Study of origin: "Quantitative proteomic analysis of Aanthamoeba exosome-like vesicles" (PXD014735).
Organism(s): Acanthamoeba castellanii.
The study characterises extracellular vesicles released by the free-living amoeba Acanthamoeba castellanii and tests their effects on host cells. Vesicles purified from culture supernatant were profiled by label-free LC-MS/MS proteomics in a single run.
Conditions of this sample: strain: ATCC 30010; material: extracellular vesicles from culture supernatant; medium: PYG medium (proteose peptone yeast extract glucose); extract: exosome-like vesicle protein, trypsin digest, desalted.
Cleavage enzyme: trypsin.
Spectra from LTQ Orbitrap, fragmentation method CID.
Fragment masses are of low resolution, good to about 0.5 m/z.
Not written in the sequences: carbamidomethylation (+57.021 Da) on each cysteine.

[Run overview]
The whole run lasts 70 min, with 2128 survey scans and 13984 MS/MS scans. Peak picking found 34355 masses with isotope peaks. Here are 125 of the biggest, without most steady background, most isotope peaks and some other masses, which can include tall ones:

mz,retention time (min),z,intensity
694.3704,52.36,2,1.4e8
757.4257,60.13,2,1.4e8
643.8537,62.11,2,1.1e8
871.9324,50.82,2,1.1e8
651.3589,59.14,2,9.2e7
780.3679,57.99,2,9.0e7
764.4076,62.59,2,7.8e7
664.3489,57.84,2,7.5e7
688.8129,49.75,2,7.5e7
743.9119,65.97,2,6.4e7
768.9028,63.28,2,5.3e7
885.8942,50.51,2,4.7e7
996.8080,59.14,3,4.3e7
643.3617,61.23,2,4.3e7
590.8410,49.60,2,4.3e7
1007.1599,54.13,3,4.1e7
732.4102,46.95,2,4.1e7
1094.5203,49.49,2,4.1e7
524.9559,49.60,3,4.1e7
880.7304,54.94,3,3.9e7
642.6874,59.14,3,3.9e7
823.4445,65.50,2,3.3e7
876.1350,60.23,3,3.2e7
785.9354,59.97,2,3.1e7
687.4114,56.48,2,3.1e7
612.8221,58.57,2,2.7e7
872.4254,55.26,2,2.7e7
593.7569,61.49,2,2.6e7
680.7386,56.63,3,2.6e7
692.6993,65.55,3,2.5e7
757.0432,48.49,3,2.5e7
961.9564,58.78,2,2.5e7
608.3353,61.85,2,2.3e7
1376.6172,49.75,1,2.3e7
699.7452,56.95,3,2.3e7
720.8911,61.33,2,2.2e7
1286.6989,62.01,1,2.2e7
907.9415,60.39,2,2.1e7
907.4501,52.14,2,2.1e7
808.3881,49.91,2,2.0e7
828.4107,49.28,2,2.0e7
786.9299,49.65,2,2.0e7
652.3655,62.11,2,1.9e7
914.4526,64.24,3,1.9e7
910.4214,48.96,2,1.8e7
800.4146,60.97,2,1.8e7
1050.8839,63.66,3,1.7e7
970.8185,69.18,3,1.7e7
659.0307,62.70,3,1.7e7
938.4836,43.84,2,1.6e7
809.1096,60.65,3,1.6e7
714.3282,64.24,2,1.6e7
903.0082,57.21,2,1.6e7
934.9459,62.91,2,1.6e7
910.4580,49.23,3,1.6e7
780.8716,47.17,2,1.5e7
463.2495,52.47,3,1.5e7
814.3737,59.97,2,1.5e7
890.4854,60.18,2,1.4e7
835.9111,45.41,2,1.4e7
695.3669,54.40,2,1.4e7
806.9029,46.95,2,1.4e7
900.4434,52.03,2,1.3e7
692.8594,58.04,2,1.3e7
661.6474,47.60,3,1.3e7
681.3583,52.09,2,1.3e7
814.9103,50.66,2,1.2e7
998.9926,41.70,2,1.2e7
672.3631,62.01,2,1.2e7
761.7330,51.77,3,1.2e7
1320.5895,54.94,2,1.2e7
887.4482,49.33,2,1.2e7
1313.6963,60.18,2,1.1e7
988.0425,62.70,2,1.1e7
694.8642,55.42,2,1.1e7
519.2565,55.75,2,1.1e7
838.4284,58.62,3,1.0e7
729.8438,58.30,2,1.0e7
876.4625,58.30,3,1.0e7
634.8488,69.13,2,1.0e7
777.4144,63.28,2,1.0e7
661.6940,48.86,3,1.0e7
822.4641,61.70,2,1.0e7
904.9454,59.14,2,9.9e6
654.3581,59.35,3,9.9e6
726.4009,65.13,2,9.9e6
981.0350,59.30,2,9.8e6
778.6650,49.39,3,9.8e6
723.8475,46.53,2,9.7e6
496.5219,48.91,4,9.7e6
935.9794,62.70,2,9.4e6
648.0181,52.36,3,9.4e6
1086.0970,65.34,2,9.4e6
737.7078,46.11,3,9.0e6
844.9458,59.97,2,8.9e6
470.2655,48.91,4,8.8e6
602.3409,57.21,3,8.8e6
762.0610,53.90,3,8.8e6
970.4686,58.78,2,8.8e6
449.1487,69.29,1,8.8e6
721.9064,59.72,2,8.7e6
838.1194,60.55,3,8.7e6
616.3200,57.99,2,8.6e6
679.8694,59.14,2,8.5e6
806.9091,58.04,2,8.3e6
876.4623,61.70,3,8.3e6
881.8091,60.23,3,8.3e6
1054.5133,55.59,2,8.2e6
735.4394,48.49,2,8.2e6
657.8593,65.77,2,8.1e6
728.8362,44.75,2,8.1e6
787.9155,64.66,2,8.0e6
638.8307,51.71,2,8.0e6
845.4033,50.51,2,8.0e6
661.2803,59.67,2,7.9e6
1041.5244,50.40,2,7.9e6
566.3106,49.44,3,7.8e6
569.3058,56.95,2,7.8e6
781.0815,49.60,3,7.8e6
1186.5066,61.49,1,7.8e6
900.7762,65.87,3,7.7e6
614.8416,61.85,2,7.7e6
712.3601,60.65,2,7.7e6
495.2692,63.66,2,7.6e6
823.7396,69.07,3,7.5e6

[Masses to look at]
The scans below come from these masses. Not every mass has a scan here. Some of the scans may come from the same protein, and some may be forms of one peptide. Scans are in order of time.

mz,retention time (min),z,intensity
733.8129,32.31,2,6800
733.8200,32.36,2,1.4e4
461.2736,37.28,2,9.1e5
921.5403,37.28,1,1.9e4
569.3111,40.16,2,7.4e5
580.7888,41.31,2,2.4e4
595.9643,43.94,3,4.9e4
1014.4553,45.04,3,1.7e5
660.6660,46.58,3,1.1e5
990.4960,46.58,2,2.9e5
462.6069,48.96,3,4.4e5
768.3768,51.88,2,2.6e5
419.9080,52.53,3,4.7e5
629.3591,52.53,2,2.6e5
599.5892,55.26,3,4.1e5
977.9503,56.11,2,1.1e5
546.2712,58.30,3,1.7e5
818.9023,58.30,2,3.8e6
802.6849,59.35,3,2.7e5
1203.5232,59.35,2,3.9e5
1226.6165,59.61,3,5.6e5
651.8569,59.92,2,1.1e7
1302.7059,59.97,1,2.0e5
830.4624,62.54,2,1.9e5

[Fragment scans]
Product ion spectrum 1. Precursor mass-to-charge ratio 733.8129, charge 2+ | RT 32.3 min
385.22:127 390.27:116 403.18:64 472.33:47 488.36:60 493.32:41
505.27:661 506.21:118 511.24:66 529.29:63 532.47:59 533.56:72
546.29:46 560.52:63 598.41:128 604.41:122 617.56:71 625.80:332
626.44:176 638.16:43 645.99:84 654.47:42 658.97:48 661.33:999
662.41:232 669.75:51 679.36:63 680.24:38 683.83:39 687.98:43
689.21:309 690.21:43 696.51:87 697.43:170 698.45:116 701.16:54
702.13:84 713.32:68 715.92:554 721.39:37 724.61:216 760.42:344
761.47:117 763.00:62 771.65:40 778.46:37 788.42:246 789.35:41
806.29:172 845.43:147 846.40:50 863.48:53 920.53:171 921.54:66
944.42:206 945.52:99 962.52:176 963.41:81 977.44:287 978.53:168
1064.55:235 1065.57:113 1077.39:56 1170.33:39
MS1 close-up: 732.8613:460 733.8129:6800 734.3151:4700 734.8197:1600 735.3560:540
Interpretation: ESWSGCVGVDTNR (90%)
Protein: Carboxypeptidase A3, putative (ACA1_290560, L8HLJ4)
Fragment ions:
385.22,b(3)-H2O+
390.27,y(3)+
403.18,b(3)+
472.33,b(4)-H2O+
505.27,y(4)+
506.21,y(4)+ M+1
529.29,b(5)-H2O+
604.41,y(5)+
625.80,y(11)++
661.33,y(6)+
662.41,y(6)+ M+1
679.36,a(6)+
689.21,b(6)-H2O+
690.21,b(6)-H2O+ M+1
760.42,y(7)+
761.47,y(7)+ M+1
788.42,b(7)-H2O+
789.35,b(7)-H2O+ M+1
806.29,b(7)+
845.43,b(8)-H2O+
846.40,b(8)-H2O+ M+1
863.48,b(8)+
920.53,y(8)+
921.54,y(8)+ M+1
944.42,b(9)-H2O+
945.52,b(9)-H2O+ M+1
962.52,b(9)+
963.41,b(9)+ M+1
977.44,y(9)+
978.53,y(9)+ M+1
1064.55,y(10)+
1065.57,y(10)+ M+1
1077.39,b(10)+

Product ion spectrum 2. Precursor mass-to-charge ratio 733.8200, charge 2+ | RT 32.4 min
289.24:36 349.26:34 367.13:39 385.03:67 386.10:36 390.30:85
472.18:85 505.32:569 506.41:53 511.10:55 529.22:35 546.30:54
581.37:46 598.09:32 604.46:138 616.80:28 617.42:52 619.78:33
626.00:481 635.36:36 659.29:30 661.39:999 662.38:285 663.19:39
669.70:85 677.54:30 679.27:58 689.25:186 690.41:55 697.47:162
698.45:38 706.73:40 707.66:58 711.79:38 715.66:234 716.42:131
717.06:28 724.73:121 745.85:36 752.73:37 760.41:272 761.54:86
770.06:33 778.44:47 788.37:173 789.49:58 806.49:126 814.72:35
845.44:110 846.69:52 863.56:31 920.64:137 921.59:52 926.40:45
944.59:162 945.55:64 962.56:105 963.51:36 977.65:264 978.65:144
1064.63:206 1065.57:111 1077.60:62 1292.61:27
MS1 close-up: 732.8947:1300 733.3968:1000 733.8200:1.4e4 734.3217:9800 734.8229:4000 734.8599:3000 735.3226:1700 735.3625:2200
Same precursor as scan 1 and at about the same time. Recurring here: scan 1's y(4)+, y(5)+, y(6)+, y(7)+, y(8)+, y(9)+, y(10)+ and y(11)++.
Interpretation: ESWSGCVGVDTNR (99%)
Protein: Carboxypeptidase A3, putative (ACA1_290560, L8HLJ4)
Fragment ions:
289.24,y(2)+
390.30,y(3)+
472.18,b(4)-H2O+
505.32,y(4)+
506.41,y(4)+ M+1
529.22,b(5)-H2O+
604.46,y(5)+
626.00,y(11)++
661.39,y(6)+
662.38,y(6)+ M+1
669.70,y(12)++
689.25,b(6)-H2O+
690.41,b(6)-H2O+ M+1
724.73,p-H2O++
760.41,y(7)+
761.54,y(7)+ M+1
778.44,a(7)+
788.37,b(7)-H2O+
789.49,b(7)-H2O+ M+1
806.49,b(7)+
845.44,b(8)-H2O+
863.56,b(8)+
920.64,y(8)+
921.59,y(8)+ M+1
944.59,b(9)-H2O+
945.55,b(9)-H2O+ M+1
962.56,b(9)+
963.51,b(9)+ M+1
977.65,y(9)+
978.65,y(9)+ M+1
1064.63,y(10)+
1065.57,y(10)+ M+1
1077.60,b(10)+
1292.61,b(12)+

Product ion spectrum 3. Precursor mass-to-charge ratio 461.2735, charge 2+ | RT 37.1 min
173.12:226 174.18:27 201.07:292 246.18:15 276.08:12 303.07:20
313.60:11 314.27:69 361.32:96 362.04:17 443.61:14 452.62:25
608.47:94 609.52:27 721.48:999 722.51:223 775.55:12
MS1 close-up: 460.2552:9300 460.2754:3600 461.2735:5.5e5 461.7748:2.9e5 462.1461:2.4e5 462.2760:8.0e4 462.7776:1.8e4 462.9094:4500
Interpretation: TVLFSGAVK (99%)
Protein: Leucine-binding protein domain-containing protein (ACA1_279470, L8H749)
Fragment ions:
173.12,a(2)+
201.07,b(2)+
246.18,y(2)+
314.27,b(3)+
361.32,y(7)++
608.47,y(6)+
609.52,y(6)+ M+1
721.48,y(7)+
722.51,y(7)+ M+1
775.55,b(8)+

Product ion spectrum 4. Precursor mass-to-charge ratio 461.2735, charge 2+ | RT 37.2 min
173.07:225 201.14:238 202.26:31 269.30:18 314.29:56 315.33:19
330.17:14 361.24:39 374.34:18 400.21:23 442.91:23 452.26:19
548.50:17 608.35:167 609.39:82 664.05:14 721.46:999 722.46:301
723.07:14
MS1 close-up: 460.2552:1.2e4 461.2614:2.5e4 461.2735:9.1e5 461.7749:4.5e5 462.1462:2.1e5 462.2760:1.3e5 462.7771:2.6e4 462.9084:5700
The same precursor as scan 3 and at about the same time. Recurring here: scan 3's b(2)+, b(3)+, y(6)+, y(7)+ and y(7)++.
Interpretation: TVLFSGAVK (75%)
Protein: Leucine-binding protein domain-containing protein (ACA1_279470, L8H749), if the peptide is right
Fragment ions:
173.07,a(2)+
201.14,b(2)+
314.29,b(3)+
361.24,y(7)++
608.35,y(6)+
609.39,y(6)+ M+1
721.46,y(7)+
722.46,y(7)+ M+1

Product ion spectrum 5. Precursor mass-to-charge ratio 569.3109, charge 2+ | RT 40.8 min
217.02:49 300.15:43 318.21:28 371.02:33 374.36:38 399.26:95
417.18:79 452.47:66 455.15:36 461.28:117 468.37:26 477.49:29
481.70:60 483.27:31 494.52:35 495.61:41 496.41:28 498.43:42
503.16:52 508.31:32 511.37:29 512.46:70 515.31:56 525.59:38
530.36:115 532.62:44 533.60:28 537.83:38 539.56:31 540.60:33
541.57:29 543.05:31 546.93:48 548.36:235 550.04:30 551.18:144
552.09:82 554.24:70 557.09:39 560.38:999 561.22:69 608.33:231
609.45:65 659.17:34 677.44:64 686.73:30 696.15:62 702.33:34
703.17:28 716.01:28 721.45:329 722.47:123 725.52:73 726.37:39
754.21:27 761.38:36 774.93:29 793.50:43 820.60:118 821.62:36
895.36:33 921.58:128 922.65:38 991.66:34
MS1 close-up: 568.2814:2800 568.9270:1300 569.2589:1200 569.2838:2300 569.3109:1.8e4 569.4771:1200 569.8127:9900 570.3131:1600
Relative to scan 3, the neutral mass is about 216.07 Da heavier. Recurring here: scan 3's y(6)+ and y(7)+. Shifted by that mass: that scan's b(2)+ to 417.18 (b(4)+ here), b(3)+ to 530.36 (b(5)+ here), b(8)+ to 991.66 (b(10)+ here).
Interpretation: TDTVLFSGAVK (99%)
Protein: Leucine-binding protein domain-containing protein (ACA1_279470, L8H749)
Fragment ions:
217.02,b(2)+
318.21,b(3)+
374.36,y(4)+
399.26,b(4)-H2O+
417.18,b(4)+
461.28,y(5)+
530.36,b(5)+
560.38,p-H2O++
608.33,y(6)+
609.45,y(6)+ M+1
677.44,b(6)+
721.45,y(7)+
722.47,y(7)+ M+1
820.60,y(8)+
821.62,y(8)+ M+1
921.58,y(9)+
922.65,y(9)+ M+1
991.66,b(10)+

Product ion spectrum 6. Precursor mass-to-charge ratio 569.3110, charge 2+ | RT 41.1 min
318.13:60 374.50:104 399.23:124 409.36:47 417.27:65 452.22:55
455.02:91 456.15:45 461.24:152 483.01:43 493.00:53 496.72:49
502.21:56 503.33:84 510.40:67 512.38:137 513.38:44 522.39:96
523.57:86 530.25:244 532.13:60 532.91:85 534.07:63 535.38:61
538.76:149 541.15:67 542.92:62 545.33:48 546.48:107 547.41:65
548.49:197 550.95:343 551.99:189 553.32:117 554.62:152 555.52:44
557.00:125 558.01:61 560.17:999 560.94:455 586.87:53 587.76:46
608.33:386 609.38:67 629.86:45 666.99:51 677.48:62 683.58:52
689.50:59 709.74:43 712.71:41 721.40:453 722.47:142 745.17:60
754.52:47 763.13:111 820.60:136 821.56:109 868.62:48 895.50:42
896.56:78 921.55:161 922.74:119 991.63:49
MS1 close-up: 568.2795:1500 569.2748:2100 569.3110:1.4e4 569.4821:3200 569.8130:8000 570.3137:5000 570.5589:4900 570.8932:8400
Same precursor as scan 5 and at about the same time. Recurring here: that scan's b(5)+, b(6)+, b(10)+, y(5)+, y(6)+, y(7)+, y(8)+ and y(9)+.
Interpretation: TDTVLFSGAVK (99%)
Protein: Leucine-binding protein domain-containing protein (ACA1_279470, L8H749)
Fragment ions:
318.13,b(3)+
399.23,b(4)-H2O+
417.27,b(4)+
461.24,y(5)+
530.25,b(5)+
560.17,p-H2O++
608.33,y(6)+
609.38,y(6)+ M+1
677.48,b(6)+
721.40,y(7)+
722.47,y(7)+ M+1
820.60,y(8)+
921.55,y(9)+
922.74,y(9)+ M+1
991.63,b(10)+

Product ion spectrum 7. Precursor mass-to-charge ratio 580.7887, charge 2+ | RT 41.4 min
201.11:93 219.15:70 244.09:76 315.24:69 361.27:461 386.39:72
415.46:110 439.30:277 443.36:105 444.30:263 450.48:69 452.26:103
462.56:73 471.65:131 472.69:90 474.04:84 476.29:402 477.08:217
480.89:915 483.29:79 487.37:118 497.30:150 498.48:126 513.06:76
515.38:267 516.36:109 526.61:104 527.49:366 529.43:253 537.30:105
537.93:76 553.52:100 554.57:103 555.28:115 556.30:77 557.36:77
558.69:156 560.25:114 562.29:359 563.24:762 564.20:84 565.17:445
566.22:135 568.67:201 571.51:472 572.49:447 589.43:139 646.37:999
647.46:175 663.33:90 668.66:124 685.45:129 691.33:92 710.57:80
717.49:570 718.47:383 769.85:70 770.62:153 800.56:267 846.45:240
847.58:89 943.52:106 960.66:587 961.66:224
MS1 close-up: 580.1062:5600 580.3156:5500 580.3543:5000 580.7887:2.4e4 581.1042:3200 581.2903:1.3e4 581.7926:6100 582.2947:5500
Interpretation: SLNEAGLDWR (99%)
Protein: Phosphoesterase family protein (ACA1_183960, L8H8F6)
Fragment ions:
201.11,b(2)+
315.24,b(3)+
361.27,y(2)+
444.30,b(4)+
476.29,y(3)+
480.89,y(8)++
487.37,a(5)+
497.30,b(5)-H2O+
515.38,b(5)+
516.36,b(5)+ M+1
555.28,b(6)-NH3+
589.43,y(4)+
646.37,y(5)+
647.46,y(5)+ M+1
685.45,b(7)+
717.49,y(6)+
800.56,b(8)+
846.45,y(7)+
847.58,y(7)+ M+1
943.52,y(8)-NH3+
960.66,y(8)+
961.66,y(8)+ M+1

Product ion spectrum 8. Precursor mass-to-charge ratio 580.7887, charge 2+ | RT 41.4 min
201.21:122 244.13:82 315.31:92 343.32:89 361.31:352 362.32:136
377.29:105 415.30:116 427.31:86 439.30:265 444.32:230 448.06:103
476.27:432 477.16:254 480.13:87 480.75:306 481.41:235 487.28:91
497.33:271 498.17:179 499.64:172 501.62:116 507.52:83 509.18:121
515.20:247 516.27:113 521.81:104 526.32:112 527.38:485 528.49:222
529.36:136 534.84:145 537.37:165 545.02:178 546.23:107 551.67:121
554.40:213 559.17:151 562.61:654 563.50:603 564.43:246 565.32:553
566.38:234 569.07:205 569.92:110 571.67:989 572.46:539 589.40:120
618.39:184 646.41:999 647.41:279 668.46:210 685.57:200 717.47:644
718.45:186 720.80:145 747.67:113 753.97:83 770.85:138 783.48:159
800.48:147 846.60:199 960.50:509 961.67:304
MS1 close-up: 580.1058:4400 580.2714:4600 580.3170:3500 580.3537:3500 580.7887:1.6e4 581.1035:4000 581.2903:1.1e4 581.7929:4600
Same precursor as scan 7 and at about the same time. Shared peaks include that scan's y(2)+, y(3)+, y(4)+, y(5)+, y(6)+, y(7)+, y(8)+ and y(8)++.
Interpretation: SLNEAGLDWR (99%)
Protein: Phosphoesterase family protein (ACA1_183960, L8H8F6)
Fragment ions:
201.21,b(2)+
315.31,b(3)+
361.31,y(2)+
427.31,b(4)-NH3+
444.32,b(4)+
476.27,y(3)+
480.75,y(8)++
497.33,b(5)-H2O+
537.37,y(9)++
554.40,b(6)-H2O+
571.67,p-H2O++
589.40,y(4)+
646.41,y(5)+
647.41,y(5)+ M+1
668.46,b(7)-NH3+
685.57,b(7)+
717.47,y(6)+
718.45,y(6)+ M+1
783.48,b(8)-NH3+
800.48,b(8)+
846.60,y(7)+
960.50,y(8)+
961.67,y(8)+ M+1

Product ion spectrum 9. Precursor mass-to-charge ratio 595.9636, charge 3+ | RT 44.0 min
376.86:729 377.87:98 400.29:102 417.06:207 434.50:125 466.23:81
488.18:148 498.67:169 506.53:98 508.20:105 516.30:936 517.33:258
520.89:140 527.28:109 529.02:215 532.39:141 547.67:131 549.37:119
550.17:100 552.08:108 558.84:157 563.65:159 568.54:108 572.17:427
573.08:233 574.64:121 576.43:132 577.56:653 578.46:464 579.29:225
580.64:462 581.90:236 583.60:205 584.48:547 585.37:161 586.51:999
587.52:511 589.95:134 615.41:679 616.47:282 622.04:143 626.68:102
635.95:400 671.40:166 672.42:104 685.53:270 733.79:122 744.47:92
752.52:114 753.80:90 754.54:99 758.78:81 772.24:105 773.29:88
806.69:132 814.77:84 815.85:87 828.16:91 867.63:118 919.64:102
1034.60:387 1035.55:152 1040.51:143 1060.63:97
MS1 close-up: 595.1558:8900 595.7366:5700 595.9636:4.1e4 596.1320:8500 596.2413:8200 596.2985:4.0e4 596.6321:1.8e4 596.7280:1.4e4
Interpretation: RDAWAATFDHVVNQR (99%)
Protein: Phosphoesterase family protein (ACA1_183960, L8H8F6)
Fragment ions:
376.86,y(6)++
417.06,y(3)+
434.50,y(7)++
516.30,y(4)+
517.33,y(4)+ M+1
586.51,b(10)++
615.41,y(5)+
616.47,y(5)+ M+1
635.95,b(11)++
671.40,b(6)+
685.53,b(12)++
752.52,y(6)+
806.69,b(14)++ or y(14)-H2O++
867.63,y(7)+
1034.60,b(9)+
1035.55,b(9)+ M+1

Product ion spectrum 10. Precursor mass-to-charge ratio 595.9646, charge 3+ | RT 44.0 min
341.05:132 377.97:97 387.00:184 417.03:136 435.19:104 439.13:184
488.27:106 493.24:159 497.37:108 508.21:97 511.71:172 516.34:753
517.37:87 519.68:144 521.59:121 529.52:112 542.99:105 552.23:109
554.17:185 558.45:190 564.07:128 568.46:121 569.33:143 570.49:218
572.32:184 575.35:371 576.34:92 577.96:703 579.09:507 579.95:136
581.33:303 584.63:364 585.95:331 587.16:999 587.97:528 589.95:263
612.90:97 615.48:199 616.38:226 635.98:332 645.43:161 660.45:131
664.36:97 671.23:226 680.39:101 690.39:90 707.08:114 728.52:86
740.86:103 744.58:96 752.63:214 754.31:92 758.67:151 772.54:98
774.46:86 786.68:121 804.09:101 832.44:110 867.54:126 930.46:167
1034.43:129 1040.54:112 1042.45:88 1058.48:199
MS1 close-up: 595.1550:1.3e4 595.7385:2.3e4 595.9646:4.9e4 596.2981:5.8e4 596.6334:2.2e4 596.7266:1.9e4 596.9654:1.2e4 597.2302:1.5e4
The same precursor as scan 9 and at about the same time. Recurring here: scan 9's b(9)+, b(11)++, y(4)+, y(5)+, y(6)+ and y(7)+.
Interpretation: RDAWAATFDHVVNQR (99%)
Protein: Phosphoesterase family protein (ACA1_183960, L8H8F6)
Fragment ions:
387.00,b(7)++
516.34,y(4)+
517.37,y(4)+ M+1
558.45,y(9)++
615.48,y(5)+
635.98,b(11)++
752.63,y(6)+
772.54,b(7)+
867.54,y(7)+
1034.43,b(9)+

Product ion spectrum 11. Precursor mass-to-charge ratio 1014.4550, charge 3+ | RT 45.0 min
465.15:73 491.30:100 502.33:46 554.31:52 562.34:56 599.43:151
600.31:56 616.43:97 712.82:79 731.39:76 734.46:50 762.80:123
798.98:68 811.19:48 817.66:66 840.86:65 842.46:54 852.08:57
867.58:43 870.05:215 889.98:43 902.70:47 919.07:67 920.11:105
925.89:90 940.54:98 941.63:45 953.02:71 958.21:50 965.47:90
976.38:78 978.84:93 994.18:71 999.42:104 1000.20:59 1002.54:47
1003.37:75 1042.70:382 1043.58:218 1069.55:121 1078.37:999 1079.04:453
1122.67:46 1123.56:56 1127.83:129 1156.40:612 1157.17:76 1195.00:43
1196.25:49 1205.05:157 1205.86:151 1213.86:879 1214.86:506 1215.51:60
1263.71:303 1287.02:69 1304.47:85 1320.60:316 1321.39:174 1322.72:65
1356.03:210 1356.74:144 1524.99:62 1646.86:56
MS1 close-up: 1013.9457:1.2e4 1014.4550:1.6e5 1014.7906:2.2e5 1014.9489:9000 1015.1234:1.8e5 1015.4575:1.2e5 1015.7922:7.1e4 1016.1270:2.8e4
Interpretation: NGCANVDGVASCVGGVTTTVETHTCYVGR (99%)
Protein: Uncharacterized protein (ACA1_321390, L8HIB1)
Fragment ions:
599.43,b(6)-NH3+
600.31,b(6)-NH3+ M+1
616.43,b(6)+
731.39,b(7)+
919.07,y(17)++
940.54,b(10)-H2O+
941.63,b(10)-H2O+ M+1
999.42,y(18)++
1042.70,y(19)++
1078.37,y(20)++
1122.67,y(9)+
1127.83,y(21)++
1156.40,y(22)++
1195.00,b(24)++
1213.86,y(23)++
1304.47,b(13)+
1320.60,y(25)++
1322.72,y(11)+
1356.03,y(26)++ or b(26)++
1524.99,y(13)+

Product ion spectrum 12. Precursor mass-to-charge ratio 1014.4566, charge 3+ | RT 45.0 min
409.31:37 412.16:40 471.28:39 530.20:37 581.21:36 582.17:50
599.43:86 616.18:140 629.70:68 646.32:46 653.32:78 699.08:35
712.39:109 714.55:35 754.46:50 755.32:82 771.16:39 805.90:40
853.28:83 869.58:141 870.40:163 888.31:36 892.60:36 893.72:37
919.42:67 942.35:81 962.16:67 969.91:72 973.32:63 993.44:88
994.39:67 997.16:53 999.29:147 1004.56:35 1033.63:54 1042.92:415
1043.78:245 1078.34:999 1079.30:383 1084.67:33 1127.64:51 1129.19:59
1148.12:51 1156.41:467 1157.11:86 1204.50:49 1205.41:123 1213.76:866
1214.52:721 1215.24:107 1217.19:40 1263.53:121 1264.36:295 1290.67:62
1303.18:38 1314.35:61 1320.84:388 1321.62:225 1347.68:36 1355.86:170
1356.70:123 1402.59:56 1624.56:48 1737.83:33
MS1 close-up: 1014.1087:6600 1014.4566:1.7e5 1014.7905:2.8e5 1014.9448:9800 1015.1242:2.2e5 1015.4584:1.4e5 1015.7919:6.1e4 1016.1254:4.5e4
Same precursor as scan 11 and at about the same time. The peaks in common include that scan's b(6)+, y(18)++, y(19)++, y(20)++, y(21)++, y(22)++ and y(23)++.
Interpretation: NGCANVDGVASCVGGVTTTVETHTCYVGR (99%)
Protein: Uncharacterized protein (ACA1_321390, L8HIB1)
Fragment ions:
616.18,b(6)+
712.39,y(12)++
755.32,y(6)+
869.58,y(16)++
870.40,b(9)-NH3+
993.44,y(8)+
994.39,y(8)+ M+1
999.29,y(18)++
1033.63,y(19)-H2O++
1042.92,y(19)++
1078.34,y(20)++
1127.64,y(21)++
1156.41,y(22)++
1205.41,b(12)+
1213.76,y(23)++
1263.53,y(24)++
1355.86,y(26)++ or b(26)++
1737.83,y(16)+

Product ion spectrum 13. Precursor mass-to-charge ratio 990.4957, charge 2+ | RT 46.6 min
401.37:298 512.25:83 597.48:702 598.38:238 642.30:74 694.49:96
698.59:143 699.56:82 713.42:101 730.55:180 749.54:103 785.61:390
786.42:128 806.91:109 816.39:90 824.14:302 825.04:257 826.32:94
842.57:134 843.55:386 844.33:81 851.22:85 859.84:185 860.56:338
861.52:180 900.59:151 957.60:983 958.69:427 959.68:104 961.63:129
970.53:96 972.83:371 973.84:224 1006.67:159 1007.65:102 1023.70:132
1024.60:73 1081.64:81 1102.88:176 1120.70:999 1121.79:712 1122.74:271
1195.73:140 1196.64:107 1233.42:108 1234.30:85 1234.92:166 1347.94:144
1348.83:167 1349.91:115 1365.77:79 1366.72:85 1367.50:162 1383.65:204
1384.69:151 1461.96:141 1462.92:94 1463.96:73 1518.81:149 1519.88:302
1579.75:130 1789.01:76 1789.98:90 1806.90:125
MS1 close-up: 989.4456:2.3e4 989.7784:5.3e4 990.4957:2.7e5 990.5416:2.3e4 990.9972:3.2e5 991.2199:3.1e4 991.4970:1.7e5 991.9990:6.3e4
Interpretation: FDAQGNNIYGDSTPVLIR (99%)
Protein: Leucine-binding protein domain-containing protein (ACA1_279470, L8H749)
Fragment ions:
401.37,y(3)+
597.48,y(5)+
598.38,y(5)+ M+1
698.59,y(6)+
699.56,y(6)+ M+1
785.61,y(7)+
786.42,y(7)+ M+1
824.14,y(15)++
842.57,b(8)-H2O+
843.55,b(8)-NH3+
860.56,b(8)+
861.52,b(8)+ M+1
900.59,y(8)+
957.60,y(9)+
958.69,y(9)+ M+1
1120.70,y(10)+
1121.79,y(10)+ M+1
1347.94,y(12)+
1365.77,b(13)-H2O+
1366.72,b(13)-NH3+
1383.65,b(13)+
1384.69,b(13)+ M+1
1461.96,y(13)+
1462.92,y(13)+ M+1
1518.81,y(14)+
1579.75,b(15)+
1789.01,b(17)-NH3+
1789.98,b(17)-NH3+ M+1

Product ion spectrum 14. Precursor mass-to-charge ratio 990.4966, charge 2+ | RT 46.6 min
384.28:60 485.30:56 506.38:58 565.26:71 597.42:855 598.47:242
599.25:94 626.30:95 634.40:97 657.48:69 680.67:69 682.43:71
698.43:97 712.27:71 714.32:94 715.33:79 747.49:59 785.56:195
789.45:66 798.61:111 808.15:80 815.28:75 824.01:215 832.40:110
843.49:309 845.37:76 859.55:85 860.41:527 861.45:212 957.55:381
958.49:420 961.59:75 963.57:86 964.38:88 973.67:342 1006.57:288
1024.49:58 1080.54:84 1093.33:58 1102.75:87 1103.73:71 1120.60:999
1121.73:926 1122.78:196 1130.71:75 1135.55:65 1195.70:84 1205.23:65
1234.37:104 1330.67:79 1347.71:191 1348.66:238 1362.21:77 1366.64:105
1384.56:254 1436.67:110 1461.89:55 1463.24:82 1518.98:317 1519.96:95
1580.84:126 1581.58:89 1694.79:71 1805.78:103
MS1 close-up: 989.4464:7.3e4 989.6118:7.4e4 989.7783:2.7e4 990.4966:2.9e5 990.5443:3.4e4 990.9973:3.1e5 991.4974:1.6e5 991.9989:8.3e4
Same precursor as scan 13 and at about the same time. The peaks in common include scan 13's y(6)+, y(7)+, y(9)+, y(10)+, y(12)+, y(13)+, y(14)+ and y(15)++.
Interpretation: FDAQGNNIYGDSTPVLIR (99%)
Protein: Leucine-binding protein domain-containing protein (ACA1_279470, L8H749)
Fragment ions:
384.28,y(3)-NH3+
597.42,y(5)+
598.47,y(5)+ M+1
698.43,y(6)+
747.49,b(7)+
785.56,y(7)+
824.01,y(15)++
832.40,a(8)+
843.49,b(8)-NH3+
859.55,y(16)++
860.41,b(8)+
861.45,b(8)+ M+1
957.55,y(9)+
1080.54,b(10)+
1120.60,y(10)+
1330.67,y(12)-NH3+
1347.71,y(12)+
1366.64,b(13)-NH3+
1461.89,y(13)+
1518.98,y(14)+
1519.96,y(14)+ M+1
1805.78,b(17)+

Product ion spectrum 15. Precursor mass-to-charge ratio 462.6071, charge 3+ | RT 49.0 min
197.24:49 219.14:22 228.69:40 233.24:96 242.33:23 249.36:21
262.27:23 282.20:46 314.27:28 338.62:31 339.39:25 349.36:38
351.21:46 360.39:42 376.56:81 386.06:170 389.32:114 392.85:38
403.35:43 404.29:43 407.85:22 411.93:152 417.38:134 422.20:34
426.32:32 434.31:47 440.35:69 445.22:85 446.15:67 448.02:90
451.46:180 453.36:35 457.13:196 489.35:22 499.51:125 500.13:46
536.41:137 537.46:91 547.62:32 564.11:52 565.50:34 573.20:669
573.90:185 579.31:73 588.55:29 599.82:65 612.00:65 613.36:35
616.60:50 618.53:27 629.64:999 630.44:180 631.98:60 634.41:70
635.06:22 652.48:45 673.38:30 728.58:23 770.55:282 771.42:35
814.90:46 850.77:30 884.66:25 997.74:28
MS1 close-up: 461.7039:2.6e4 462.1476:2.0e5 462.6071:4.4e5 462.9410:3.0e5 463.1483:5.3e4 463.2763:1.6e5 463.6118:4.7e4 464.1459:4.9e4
Interpretation: KLFNLPHFLTR (99%)
Protein: Phosphoesterase family protein (ACA1_183960, L8H8F6)
Fragment ions:
242.33,b(2)+
386.06,y(6)++
389.32,y(3)+ or b(3)+
499.51,y(8)++ or b(8)++
536.41,y(4)+
573.20,y(9)++
629.64,y(10)++
673.38,y(5)+
770.55,y(6)+
771.42,y(6)+ M+1

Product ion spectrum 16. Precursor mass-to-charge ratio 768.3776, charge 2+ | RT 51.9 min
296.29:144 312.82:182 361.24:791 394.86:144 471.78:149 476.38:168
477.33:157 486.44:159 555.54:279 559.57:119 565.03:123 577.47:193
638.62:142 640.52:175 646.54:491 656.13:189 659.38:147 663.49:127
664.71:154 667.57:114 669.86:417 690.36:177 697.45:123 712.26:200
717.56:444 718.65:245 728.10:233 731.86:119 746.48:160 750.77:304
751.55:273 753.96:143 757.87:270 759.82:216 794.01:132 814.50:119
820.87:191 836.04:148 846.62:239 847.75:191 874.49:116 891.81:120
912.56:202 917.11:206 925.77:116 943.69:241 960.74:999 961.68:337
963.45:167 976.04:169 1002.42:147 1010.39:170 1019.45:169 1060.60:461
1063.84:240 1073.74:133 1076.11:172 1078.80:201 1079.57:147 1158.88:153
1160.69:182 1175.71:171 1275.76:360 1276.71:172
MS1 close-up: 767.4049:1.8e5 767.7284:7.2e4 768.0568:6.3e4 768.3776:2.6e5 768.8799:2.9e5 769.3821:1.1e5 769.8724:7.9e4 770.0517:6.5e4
Against scan 7, this peptide measures about 375.18 Da heavier. Recurring here: that scan's y(2)+, y(3)+, y(5)+, y(6)+, y(7)+ and y(8)+. Moved by the same mass: that scan's b(7)+ to 1060.60 (b(10)+ here), b(8)+ to 1175.71 (b(11)+ here).
Interpretation: IFDSLNEAGLDWR (99%)
Protein: Phosphoesterase family protein (ACA1_183960, L8H8F6)
Fragment ions:
361.24,y(2)+
476.38,y(3)+
638.62,y(11)++
646.54,y(5)+
717.56,y(6)+
718.65,y(6)+ M+1
759.82,p-H2O++
846.62,y(7)+
960.74,y(8)+
961.68,y(8)+ M+1
1060.60,b(10)+
1073.74,y(9)+
1160.69,y(10)+
1175.71,b(11)+
1275.76,y(11)+
1276.71,y(11)+ M+1

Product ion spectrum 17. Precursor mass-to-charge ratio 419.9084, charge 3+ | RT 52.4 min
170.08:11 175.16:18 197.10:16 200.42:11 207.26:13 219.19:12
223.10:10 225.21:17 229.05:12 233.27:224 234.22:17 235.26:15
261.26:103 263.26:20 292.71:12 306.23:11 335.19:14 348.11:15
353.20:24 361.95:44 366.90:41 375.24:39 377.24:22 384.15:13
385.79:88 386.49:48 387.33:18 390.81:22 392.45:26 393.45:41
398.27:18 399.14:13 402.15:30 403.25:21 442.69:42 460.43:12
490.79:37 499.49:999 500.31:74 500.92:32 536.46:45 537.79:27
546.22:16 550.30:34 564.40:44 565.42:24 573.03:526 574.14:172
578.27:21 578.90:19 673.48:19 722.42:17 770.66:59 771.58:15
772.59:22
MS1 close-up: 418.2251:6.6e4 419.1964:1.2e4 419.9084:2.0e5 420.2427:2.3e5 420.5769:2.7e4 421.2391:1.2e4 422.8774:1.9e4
Against scan 15, the neutral mass is about 128.10 Da lighter. Recurring here: scan 15's y(4)+, y(6)+, y(6)++ and y(9)++.
Interpretation: LFNLPHFLTR (99%)
Protein: Phosphoesterase family protein (ACA1_183960, L8H8F6)
Fragment ions:
233.27,a(2)+
261.26,b(2)+
361.95,b(6)++
375.24,b(3)+
385.79,y(6)++
499.49,y(8)++
536.46,y(4)+
573.03,y(9)++
770.66,y(6)+
771.58,y(6)+ M+1

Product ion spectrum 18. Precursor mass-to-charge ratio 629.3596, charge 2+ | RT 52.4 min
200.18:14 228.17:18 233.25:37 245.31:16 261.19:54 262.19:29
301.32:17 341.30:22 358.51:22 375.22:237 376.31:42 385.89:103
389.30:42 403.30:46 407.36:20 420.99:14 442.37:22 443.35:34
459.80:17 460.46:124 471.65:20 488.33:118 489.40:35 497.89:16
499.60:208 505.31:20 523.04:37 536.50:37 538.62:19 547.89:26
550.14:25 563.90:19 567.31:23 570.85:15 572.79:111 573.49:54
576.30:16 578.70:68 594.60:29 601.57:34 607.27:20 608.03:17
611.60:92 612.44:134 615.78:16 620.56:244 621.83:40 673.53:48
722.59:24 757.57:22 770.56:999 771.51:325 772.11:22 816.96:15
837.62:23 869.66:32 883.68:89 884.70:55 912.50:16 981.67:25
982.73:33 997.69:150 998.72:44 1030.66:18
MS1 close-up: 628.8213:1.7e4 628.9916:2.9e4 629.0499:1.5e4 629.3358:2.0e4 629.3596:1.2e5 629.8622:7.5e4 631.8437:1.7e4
Same neutral mass as scan 17, in a different charge state and at about the same time. Recurring here: scan 17's b(2)+, b(3)+, y(4)+, y(6)+, y(6)++, y(8)++ and y(9)++.
Interpretation: LFNLPHFLTR (99%)
Protein: Phosphoesterase family protein (ACA1_183960, L8H8F6)
Fragment ions:
233.25,a(2)+
261.19,b(2)+
375.22,b(3)+
376.31,b(3)+ M+1
385.89,y(6)++
389.30,y(3)+
442.37,y(7)++
460.46,a(4)+
488.33,b(4)+
489.40,b(4)+ M+1
499.60,y(8)++
536.50,y(4)+
567.31,b(5)-H2O+
572.79,y(9)++
620.56,p-H2O++
673.53,y(5)+
722.59,b(6)+
770.56,y(6)+
771.51,y(6)+ M+1
869.66,b(7)+
883.68,y(7)+
884.70,y(7)+ M+1
982.73,b(8)+
997.69,y(8)+
998.72,y(8)+ M+1

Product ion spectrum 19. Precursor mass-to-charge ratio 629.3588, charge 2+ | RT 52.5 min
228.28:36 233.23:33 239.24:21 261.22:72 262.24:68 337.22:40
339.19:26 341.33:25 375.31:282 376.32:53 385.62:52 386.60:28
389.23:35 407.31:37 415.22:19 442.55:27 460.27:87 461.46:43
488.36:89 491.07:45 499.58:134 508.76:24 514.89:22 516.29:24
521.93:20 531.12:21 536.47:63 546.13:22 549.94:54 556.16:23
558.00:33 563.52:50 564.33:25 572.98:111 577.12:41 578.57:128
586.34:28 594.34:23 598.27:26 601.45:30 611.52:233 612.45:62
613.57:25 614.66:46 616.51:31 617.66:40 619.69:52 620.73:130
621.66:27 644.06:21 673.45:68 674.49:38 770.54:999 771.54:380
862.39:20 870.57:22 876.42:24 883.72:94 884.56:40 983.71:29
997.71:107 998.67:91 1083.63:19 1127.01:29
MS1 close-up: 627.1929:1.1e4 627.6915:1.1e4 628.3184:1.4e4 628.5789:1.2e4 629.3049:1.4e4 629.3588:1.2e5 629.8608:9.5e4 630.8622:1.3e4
The same neutral mass as scan 17, in a different charge state and at about the same time. Recurring here: that scan's b(2)+, b(3)+, y(4)+, y(6)+, y(8)++ and y(9)++.
Interpretation: LFNLPHFLTR (99%)
Protein: Phosphoesterase family protein (ACA1_183960, L8H8F6)
Fragment ions:
233.23,a(2)+
261.22,b(2)+
375.31,b(3)+
376.32,b(3)+ M+1
389.23,y(3)+
460.27,a(4)+
488.36,b(4)+
499.58,y(8)++
536.47,y(4)+
572.98,y(9)++
620.73,p-H2O++
673.45,y(5)+
674.49,y(5)+ M+1
770.54,y(6)+
771.54,y(6)+ M+1
883.72,y(7)+
884.56,y(7)+ M+1
997.71,y(8)+
1083.63,b(9)+

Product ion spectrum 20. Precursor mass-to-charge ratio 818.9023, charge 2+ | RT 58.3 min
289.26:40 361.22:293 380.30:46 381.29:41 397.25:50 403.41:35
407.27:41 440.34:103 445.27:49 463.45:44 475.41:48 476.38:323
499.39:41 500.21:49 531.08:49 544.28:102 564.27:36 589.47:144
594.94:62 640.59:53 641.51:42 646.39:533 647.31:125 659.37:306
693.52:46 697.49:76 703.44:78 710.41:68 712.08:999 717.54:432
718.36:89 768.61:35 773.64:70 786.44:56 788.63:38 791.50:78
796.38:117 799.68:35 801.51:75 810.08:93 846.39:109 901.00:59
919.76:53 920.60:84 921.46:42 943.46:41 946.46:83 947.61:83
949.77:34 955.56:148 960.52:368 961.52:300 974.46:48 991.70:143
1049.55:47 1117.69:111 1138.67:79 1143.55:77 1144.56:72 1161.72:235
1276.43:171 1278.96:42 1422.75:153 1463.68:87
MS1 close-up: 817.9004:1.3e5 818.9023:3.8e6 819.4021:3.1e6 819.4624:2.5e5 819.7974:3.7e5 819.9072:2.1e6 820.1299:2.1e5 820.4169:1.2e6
Against scan 16, this peptide measures about 101.05 Da heavier. Recurring here: scan 16's y(2)+, y(3)+, y(5)+, y(6)+, y(7)+ and y(8)+. Shifted by that mass: scan 16's b(10)+ to 1161.72 (b(11)+ here).
Interpretation: TIFDSLNEAGLDWR (99%)
Protein: Phosphoesterase family protein (ACA1_183960, L8H8F6)
Fragment ions:
361.22,y(2)+
476.38,y(3)+
564.27,b(5)+
589.47,y(4)+
646.39,y(5)+
647.31,y(5)+ M+1
659.37,b(6)-H2O+
712.08,y(12)++
717.54,y(6)+
718.36,y(6)+ M+1
768.61,y(13)++
773.64,b(7)-H2O+
791.50,b(7)+
810.08,p-H2O++
846.39,y(7)+
920.60,b(8)+
921.46,b(8)+ M+1
943.46,y(8)-NH3+
960.52,y(8)+
974.46,b(9)-NH3+
991.70,b(9)+
1161.72,b(11)+
1422.75,y(12)+

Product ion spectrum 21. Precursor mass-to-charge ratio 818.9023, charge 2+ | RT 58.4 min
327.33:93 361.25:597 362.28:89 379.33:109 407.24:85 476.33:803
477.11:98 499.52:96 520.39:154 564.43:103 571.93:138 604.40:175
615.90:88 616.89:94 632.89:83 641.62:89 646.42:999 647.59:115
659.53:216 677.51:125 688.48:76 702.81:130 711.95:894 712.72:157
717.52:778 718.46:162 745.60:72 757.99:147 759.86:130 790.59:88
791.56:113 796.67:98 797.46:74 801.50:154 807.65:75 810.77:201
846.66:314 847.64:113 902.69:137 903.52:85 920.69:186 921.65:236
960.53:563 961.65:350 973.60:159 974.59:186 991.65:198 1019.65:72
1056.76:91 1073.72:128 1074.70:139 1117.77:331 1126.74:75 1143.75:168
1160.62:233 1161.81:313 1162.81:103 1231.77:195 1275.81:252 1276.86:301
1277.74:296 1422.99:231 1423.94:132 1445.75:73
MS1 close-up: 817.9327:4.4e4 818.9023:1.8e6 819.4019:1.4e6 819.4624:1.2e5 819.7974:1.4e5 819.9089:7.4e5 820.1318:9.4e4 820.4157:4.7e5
Same precursor as scan 20 and at about the same time. The peaks in common include scan 20's y(2)+, y(3)+, y(5)+, y(6)+, y(7)+, y(8)+, y(12)+ and y(12)++.
Interpretation: TIFDSLNEAGLDWR (99%)
Protein: Phosphoesterase family protein (ACA1_183960, L8H8F6)
Fragment ions:
361.25,y(2)+
476.33,y(3)+
564.43,b(5)+
646.42,y(5)+
647.59,y(5)+ M+1
659.53,b(6)-H2O+
677.51,b(6)+
711.95,y(12)++
717.52,y(6)+
718.46,y(6)+ M+1
791.56,b(7)+
846.66,y(7)+
847.64,y(7)+ M+1
902.69,b(8)-H2O+
903.52,b(8)-H2O+ M+1
920.69,b(8)+
960.53,y(8)+
961.65,y(8)+ M+1
973.60,b(9)-H2O+
974.59,b(9)-NH3+
991.65,b(9)+
1056.76,y(9)-NH3+
1073.72,y(9)+
1143.75,b(11)-H2O+ or y(10)-NH3+
1160.62,y(10)+
1161.81,b(11)+
1162.81,b(11)+ M+1
1275.81,y(11)+
1276.86,b(12)+
1277.74,b(12)+ M+1
1422.99,y(12)+
1423.94,y(12)+ M+1
1445.75,b(13)-NH3+

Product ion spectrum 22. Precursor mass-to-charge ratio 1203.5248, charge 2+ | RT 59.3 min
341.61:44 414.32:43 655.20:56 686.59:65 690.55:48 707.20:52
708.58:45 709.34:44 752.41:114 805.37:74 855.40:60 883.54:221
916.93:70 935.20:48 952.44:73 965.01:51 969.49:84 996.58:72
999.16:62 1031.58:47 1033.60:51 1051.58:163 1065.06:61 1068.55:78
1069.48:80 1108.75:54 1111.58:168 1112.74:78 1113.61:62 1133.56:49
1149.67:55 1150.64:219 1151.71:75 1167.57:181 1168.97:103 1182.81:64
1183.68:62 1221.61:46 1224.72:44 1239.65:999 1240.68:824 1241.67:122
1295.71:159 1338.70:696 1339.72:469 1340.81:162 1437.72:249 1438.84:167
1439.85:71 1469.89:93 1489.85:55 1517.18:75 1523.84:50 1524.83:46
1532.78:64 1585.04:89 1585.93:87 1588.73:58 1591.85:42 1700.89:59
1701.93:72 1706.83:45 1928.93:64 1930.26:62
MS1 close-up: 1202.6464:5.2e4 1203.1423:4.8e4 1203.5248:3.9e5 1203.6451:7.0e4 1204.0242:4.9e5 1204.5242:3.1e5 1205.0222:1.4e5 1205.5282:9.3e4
Interpretation: NYAENDDFVVGADIMSCFNPK (99%)
Protein: Phosphoesterase family protein (ACA1_183960, L8H8F6)
Fragment ions:
752.41,y(6)+
805.37,b(7)-NH3+
883.54,y(7)+
952.44,b(8)-NH3+
965.01,y(17)++
969.49,b(8)+
996.58,y(8)+
1051.58,b(9)-NH3+
1065.06,y(19)++
1068.55,b(9)+
1111.58,y(9)+
1112.74,y(9)+ M+1
1149.67,b(10)-H2O+
1150.64,b(10)-NH3+
1151.71,b(10)-NH3+ M+1
1167.57,b(10)+
1221.61,y(11)-H2O+
1224.72,b(11)+
1239.65,y(11)+
1240.68,y(11)+ M+1
1295.71,b(12)+
1338.70,y(12)+
1339.72,y(12)+ M+1
1437.72,y(13)+
1438.84,y(13)+ M+1
1523.84,b(14)+
1524.83,b(14)+ M+1
1585.04,y(14)+
1585.93,y(14)+ M+1
1928.93,y(17)+

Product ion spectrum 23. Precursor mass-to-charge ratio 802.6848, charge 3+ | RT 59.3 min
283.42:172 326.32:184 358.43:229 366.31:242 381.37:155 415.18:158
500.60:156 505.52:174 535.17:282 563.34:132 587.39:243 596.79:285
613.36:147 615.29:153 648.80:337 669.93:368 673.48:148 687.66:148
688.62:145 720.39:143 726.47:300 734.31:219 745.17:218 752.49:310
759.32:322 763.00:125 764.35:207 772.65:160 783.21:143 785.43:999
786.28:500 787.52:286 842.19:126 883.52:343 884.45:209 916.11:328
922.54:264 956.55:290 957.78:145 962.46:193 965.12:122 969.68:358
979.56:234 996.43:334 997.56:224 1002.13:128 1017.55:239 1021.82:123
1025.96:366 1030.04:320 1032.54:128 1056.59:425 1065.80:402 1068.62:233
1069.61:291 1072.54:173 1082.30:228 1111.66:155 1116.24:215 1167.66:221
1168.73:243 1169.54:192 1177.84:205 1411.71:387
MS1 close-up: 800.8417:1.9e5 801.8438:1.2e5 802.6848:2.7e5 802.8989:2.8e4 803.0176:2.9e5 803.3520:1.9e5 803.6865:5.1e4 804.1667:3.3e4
The same neutral mass as scan 22, at another charge and at about the same time. Recurring here: that scan's b(8)+, b(9)+, b(10)+, y(6)+, y(7)+, y(8)+, y(9)+ and y(17)++.
Interpretation: NYAENDDFVVGADIMSCFNPK (99%)
Protein: Phosphoesterase family protein (ACA1_183960, L8H8F6)
Fragment ions:
358.43,y(3)+
505.52,y(4)+
669.93,y(12)++
752.49,y(6)+
883.52,y(7)+
884.45,y(7)+ M+1
965.12,y(17)++
969.68,b(8)+
979.56,y(8)-NH3+
996.43,y(8)+
997.56,y(8)+ M+1
1068.62,b(9)+
1082.30,b(19)++
1111.66,y(9)+
1167.66,b(10)+

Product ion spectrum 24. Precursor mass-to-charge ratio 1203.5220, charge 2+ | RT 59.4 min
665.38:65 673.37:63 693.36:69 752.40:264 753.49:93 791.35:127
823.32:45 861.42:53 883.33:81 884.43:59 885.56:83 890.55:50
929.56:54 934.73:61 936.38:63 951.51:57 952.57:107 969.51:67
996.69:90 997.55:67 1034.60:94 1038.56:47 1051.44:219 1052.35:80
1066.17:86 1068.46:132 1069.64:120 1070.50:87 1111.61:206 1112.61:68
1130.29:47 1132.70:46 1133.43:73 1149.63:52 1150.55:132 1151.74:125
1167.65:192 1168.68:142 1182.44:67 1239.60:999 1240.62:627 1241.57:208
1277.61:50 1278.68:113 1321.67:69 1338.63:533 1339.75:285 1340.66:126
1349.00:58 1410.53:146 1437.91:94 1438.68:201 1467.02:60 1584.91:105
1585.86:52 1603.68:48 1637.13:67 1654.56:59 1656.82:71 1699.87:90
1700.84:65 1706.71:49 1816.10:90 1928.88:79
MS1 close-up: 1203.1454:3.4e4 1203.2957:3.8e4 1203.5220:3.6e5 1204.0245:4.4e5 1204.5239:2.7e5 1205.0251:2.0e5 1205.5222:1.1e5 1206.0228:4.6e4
Same neutral mass as scan 23, in a different charge state and at about the same time. Recurring here: that scan's b(8)+, b(9)+, b(10)+, y(6)+, y(7)+, y(8)+ and y(9)+.
Interpretation: NYAENDDFVVGADIMSCFNPK (99%)
Protein: Phosphoesterase family protein (ACA1_183960, L8H8F6)
Fragment ions:
665.38,y(5)+
752.40,y(6)+
753.49,y(6)+ M+1
883.33,y(7)+
884.43,y(7)+ M+1
951.51,b(8)-H2O+
952.57,b(8)-NH3+
969.51,b(8)+
996.69,y(8)+
997.55,y(8)+ M+1
1051.44,b(9)-NH3+
1052.35,b(9)-NH3+ M+1
1068.46,b(9)+
1111.61,y(9)+
1112.61,y(9)+ M+1
1149.63,b(10)-H2O+
1150.55,b(10)-NH3+
1167.65,b(10)+
1168.68,b(10)+ M+1
1182.44,y(10)+
1239.60,y(11)+
1240.62,y(11)+ M+1
1277.61,b(12)-H2O+
1278.68,b(12)-NH3+
1321.67,y(12)-NH3+
1338.63,y(12)+
1339.75,y(12)+ M+1
1410.53,b(13)+
1437.91,y(13)+
1584.91,y(14)+
1585.86,y(14)+ M+1
1654.56,b(15)+
1699.87,y(15)+
1700.84,y(15)+ M+1
1928.88,y(17)+

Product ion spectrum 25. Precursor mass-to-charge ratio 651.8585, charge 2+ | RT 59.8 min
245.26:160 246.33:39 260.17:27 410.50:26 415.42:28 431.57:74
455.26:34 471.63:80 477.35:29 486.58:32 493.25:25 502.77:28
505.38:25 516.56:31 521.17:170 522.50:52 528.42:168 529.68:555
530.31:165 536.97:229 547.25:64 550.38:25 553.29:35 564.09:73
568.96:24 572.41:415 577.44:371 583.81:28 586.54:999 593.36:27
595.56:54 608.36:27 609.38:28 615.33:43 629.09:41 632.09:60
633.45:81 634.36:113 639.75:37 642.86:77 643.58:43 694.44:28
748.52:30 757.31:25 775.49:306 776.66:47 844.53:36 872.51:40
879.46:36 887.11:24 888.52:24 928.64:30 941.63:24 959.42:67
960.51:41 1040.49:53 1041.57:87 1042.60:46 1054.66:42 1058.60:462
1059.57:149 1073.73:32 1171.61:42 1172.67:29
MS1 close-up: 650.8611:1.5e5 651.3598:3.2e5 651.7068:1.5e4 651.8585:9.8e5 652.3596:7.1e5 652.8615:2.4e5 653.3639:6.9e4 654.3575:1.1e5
Interpretation: VYFHDLPSVLL (99%)
Protein: Phosphoesterase family protein (ACA1_183960, L8H8F6)
Fragment ions:
245.26,y(2)+
521.17,y(9)++ or b(9)-H2O++
528.42,y(5)+
547.25,b(4)+
586.54,b(10)++
634.36,a(5)+
775.49,b(6)+
776.66,b(6)+ M+1
844.53,a(7)+
872.51,b(7)+
941.63,b(8)-H2O+
959.42,b(8)+
960.51,b(8)+ M+1
1041.57,b(9)-NH3+
1042.60,b(9)-NH3+ M+1
1058.60,b(9)+
1059.57,b(9)+ M+1
1171.61,b(10)+
1172.67,b(10)+ M+1

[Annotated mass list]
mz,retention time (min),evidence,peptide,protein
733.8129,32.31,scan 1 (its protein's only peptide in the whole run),ESWSGCVGVDTNR,"Carboxypeptidase A3, putative (L8HLJ4) (rests on one peptide)"
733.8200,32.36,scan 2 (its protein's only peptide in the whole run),ESWSGCVGVDTNR,"Carboxypeptidase A3, putative (L8HLJ4) (rests on one peptide)"
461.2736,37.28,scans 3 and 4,TVLFSGAVK,Leucine-binding protein domain-containing protein (L8H749)
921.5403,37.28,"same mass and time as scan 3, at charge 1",TVLFSGAVK,Leucine-binding protein domain-containing protein (L8H749)
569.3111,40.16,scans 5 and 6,TDTVLFSGAVK,Leucine-binding protein domain-containing protein (L8H749)
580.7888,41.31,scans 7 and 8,SLNEAGLDWR,Phosphoesterase family protein (L8H8F6)
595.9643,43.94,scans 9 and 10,RDAWAATFDHVVNQR,Phosphoesterase family protein (L8H8F6)
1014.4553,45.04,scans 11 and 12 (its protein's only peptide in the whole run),NGCANVDGVASCVGGVTTTVETHTCYVGR,Uncharacterized protein (L8HIB1) (rests on one peptide)
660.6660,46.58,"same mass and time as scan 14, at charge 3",FDAQGNNIYGDSTPVLIR,Leucine-binding protein domain-containing protein (L8H749)
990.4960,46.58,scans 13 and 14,FDAQGNNIYGDSTPVLIR,Leucine-binding protein domain-containing protein (L8H749)
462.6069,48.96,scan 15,KLFNLPHFLTR,Phosphoesterase family protein (L8H8F6)
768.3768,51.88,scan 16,IFDSLNEAGLDWR,Phosphoesterase family protein (L8H8F6)
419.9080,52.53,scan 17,LFNLPHFLTR,Phosphoesterase family protein (L8H8F6)
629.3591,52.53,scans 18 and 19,LFNLPHFLTR,Phosphoesterase family protein (L8H8F6)
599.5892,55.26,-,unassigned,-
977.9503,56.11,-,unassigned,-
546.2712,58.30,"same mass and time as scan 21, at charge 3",TIFDSLNEAGLDWR,Phosphoesterase family protein (L8H8F6)
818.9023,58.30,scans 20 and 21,TIFDSLNEAGLDWR,Phosphoesterase family protein (L8H8F6)
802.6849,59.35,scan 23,NYAENDDFVVGADIMSCFNPK,Phosphoesterase family protein (L8H8F6)
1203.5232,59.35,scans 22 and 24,NYAENDDFVVGADIMSCFNPK,Phosphoesterase family protein (L8H8F6)
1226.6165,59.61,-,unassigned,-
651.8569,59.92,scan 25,VYFHDLPSVLL,Phosphoesterase family protein (L8H8F6)
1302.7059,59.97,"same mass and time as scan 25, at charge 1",VYFHDLPSVLL,Phosphoesterase family protein (L8H8F6)
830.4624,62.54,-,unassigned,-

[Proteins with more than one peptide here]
- Scans 3, 5, 6, 13 and 14: 3 peptides of Leucine-binding protein domain-containing protein (ACA1_279470, L8H749). These scans cover residues 557-585 of its 586 residues. Scan 4 may belong here too.
- Scans 7, 8, 9, 10, 15, 16, 17, 18, 19, 20, 21, 22, 23, 24 and 25: 8 peptides of Phosphoesterase family protein (ACA1_183960, L8H8F6). These scans cover residues 105-125, 182-206 and 361-386 of its 508 residues.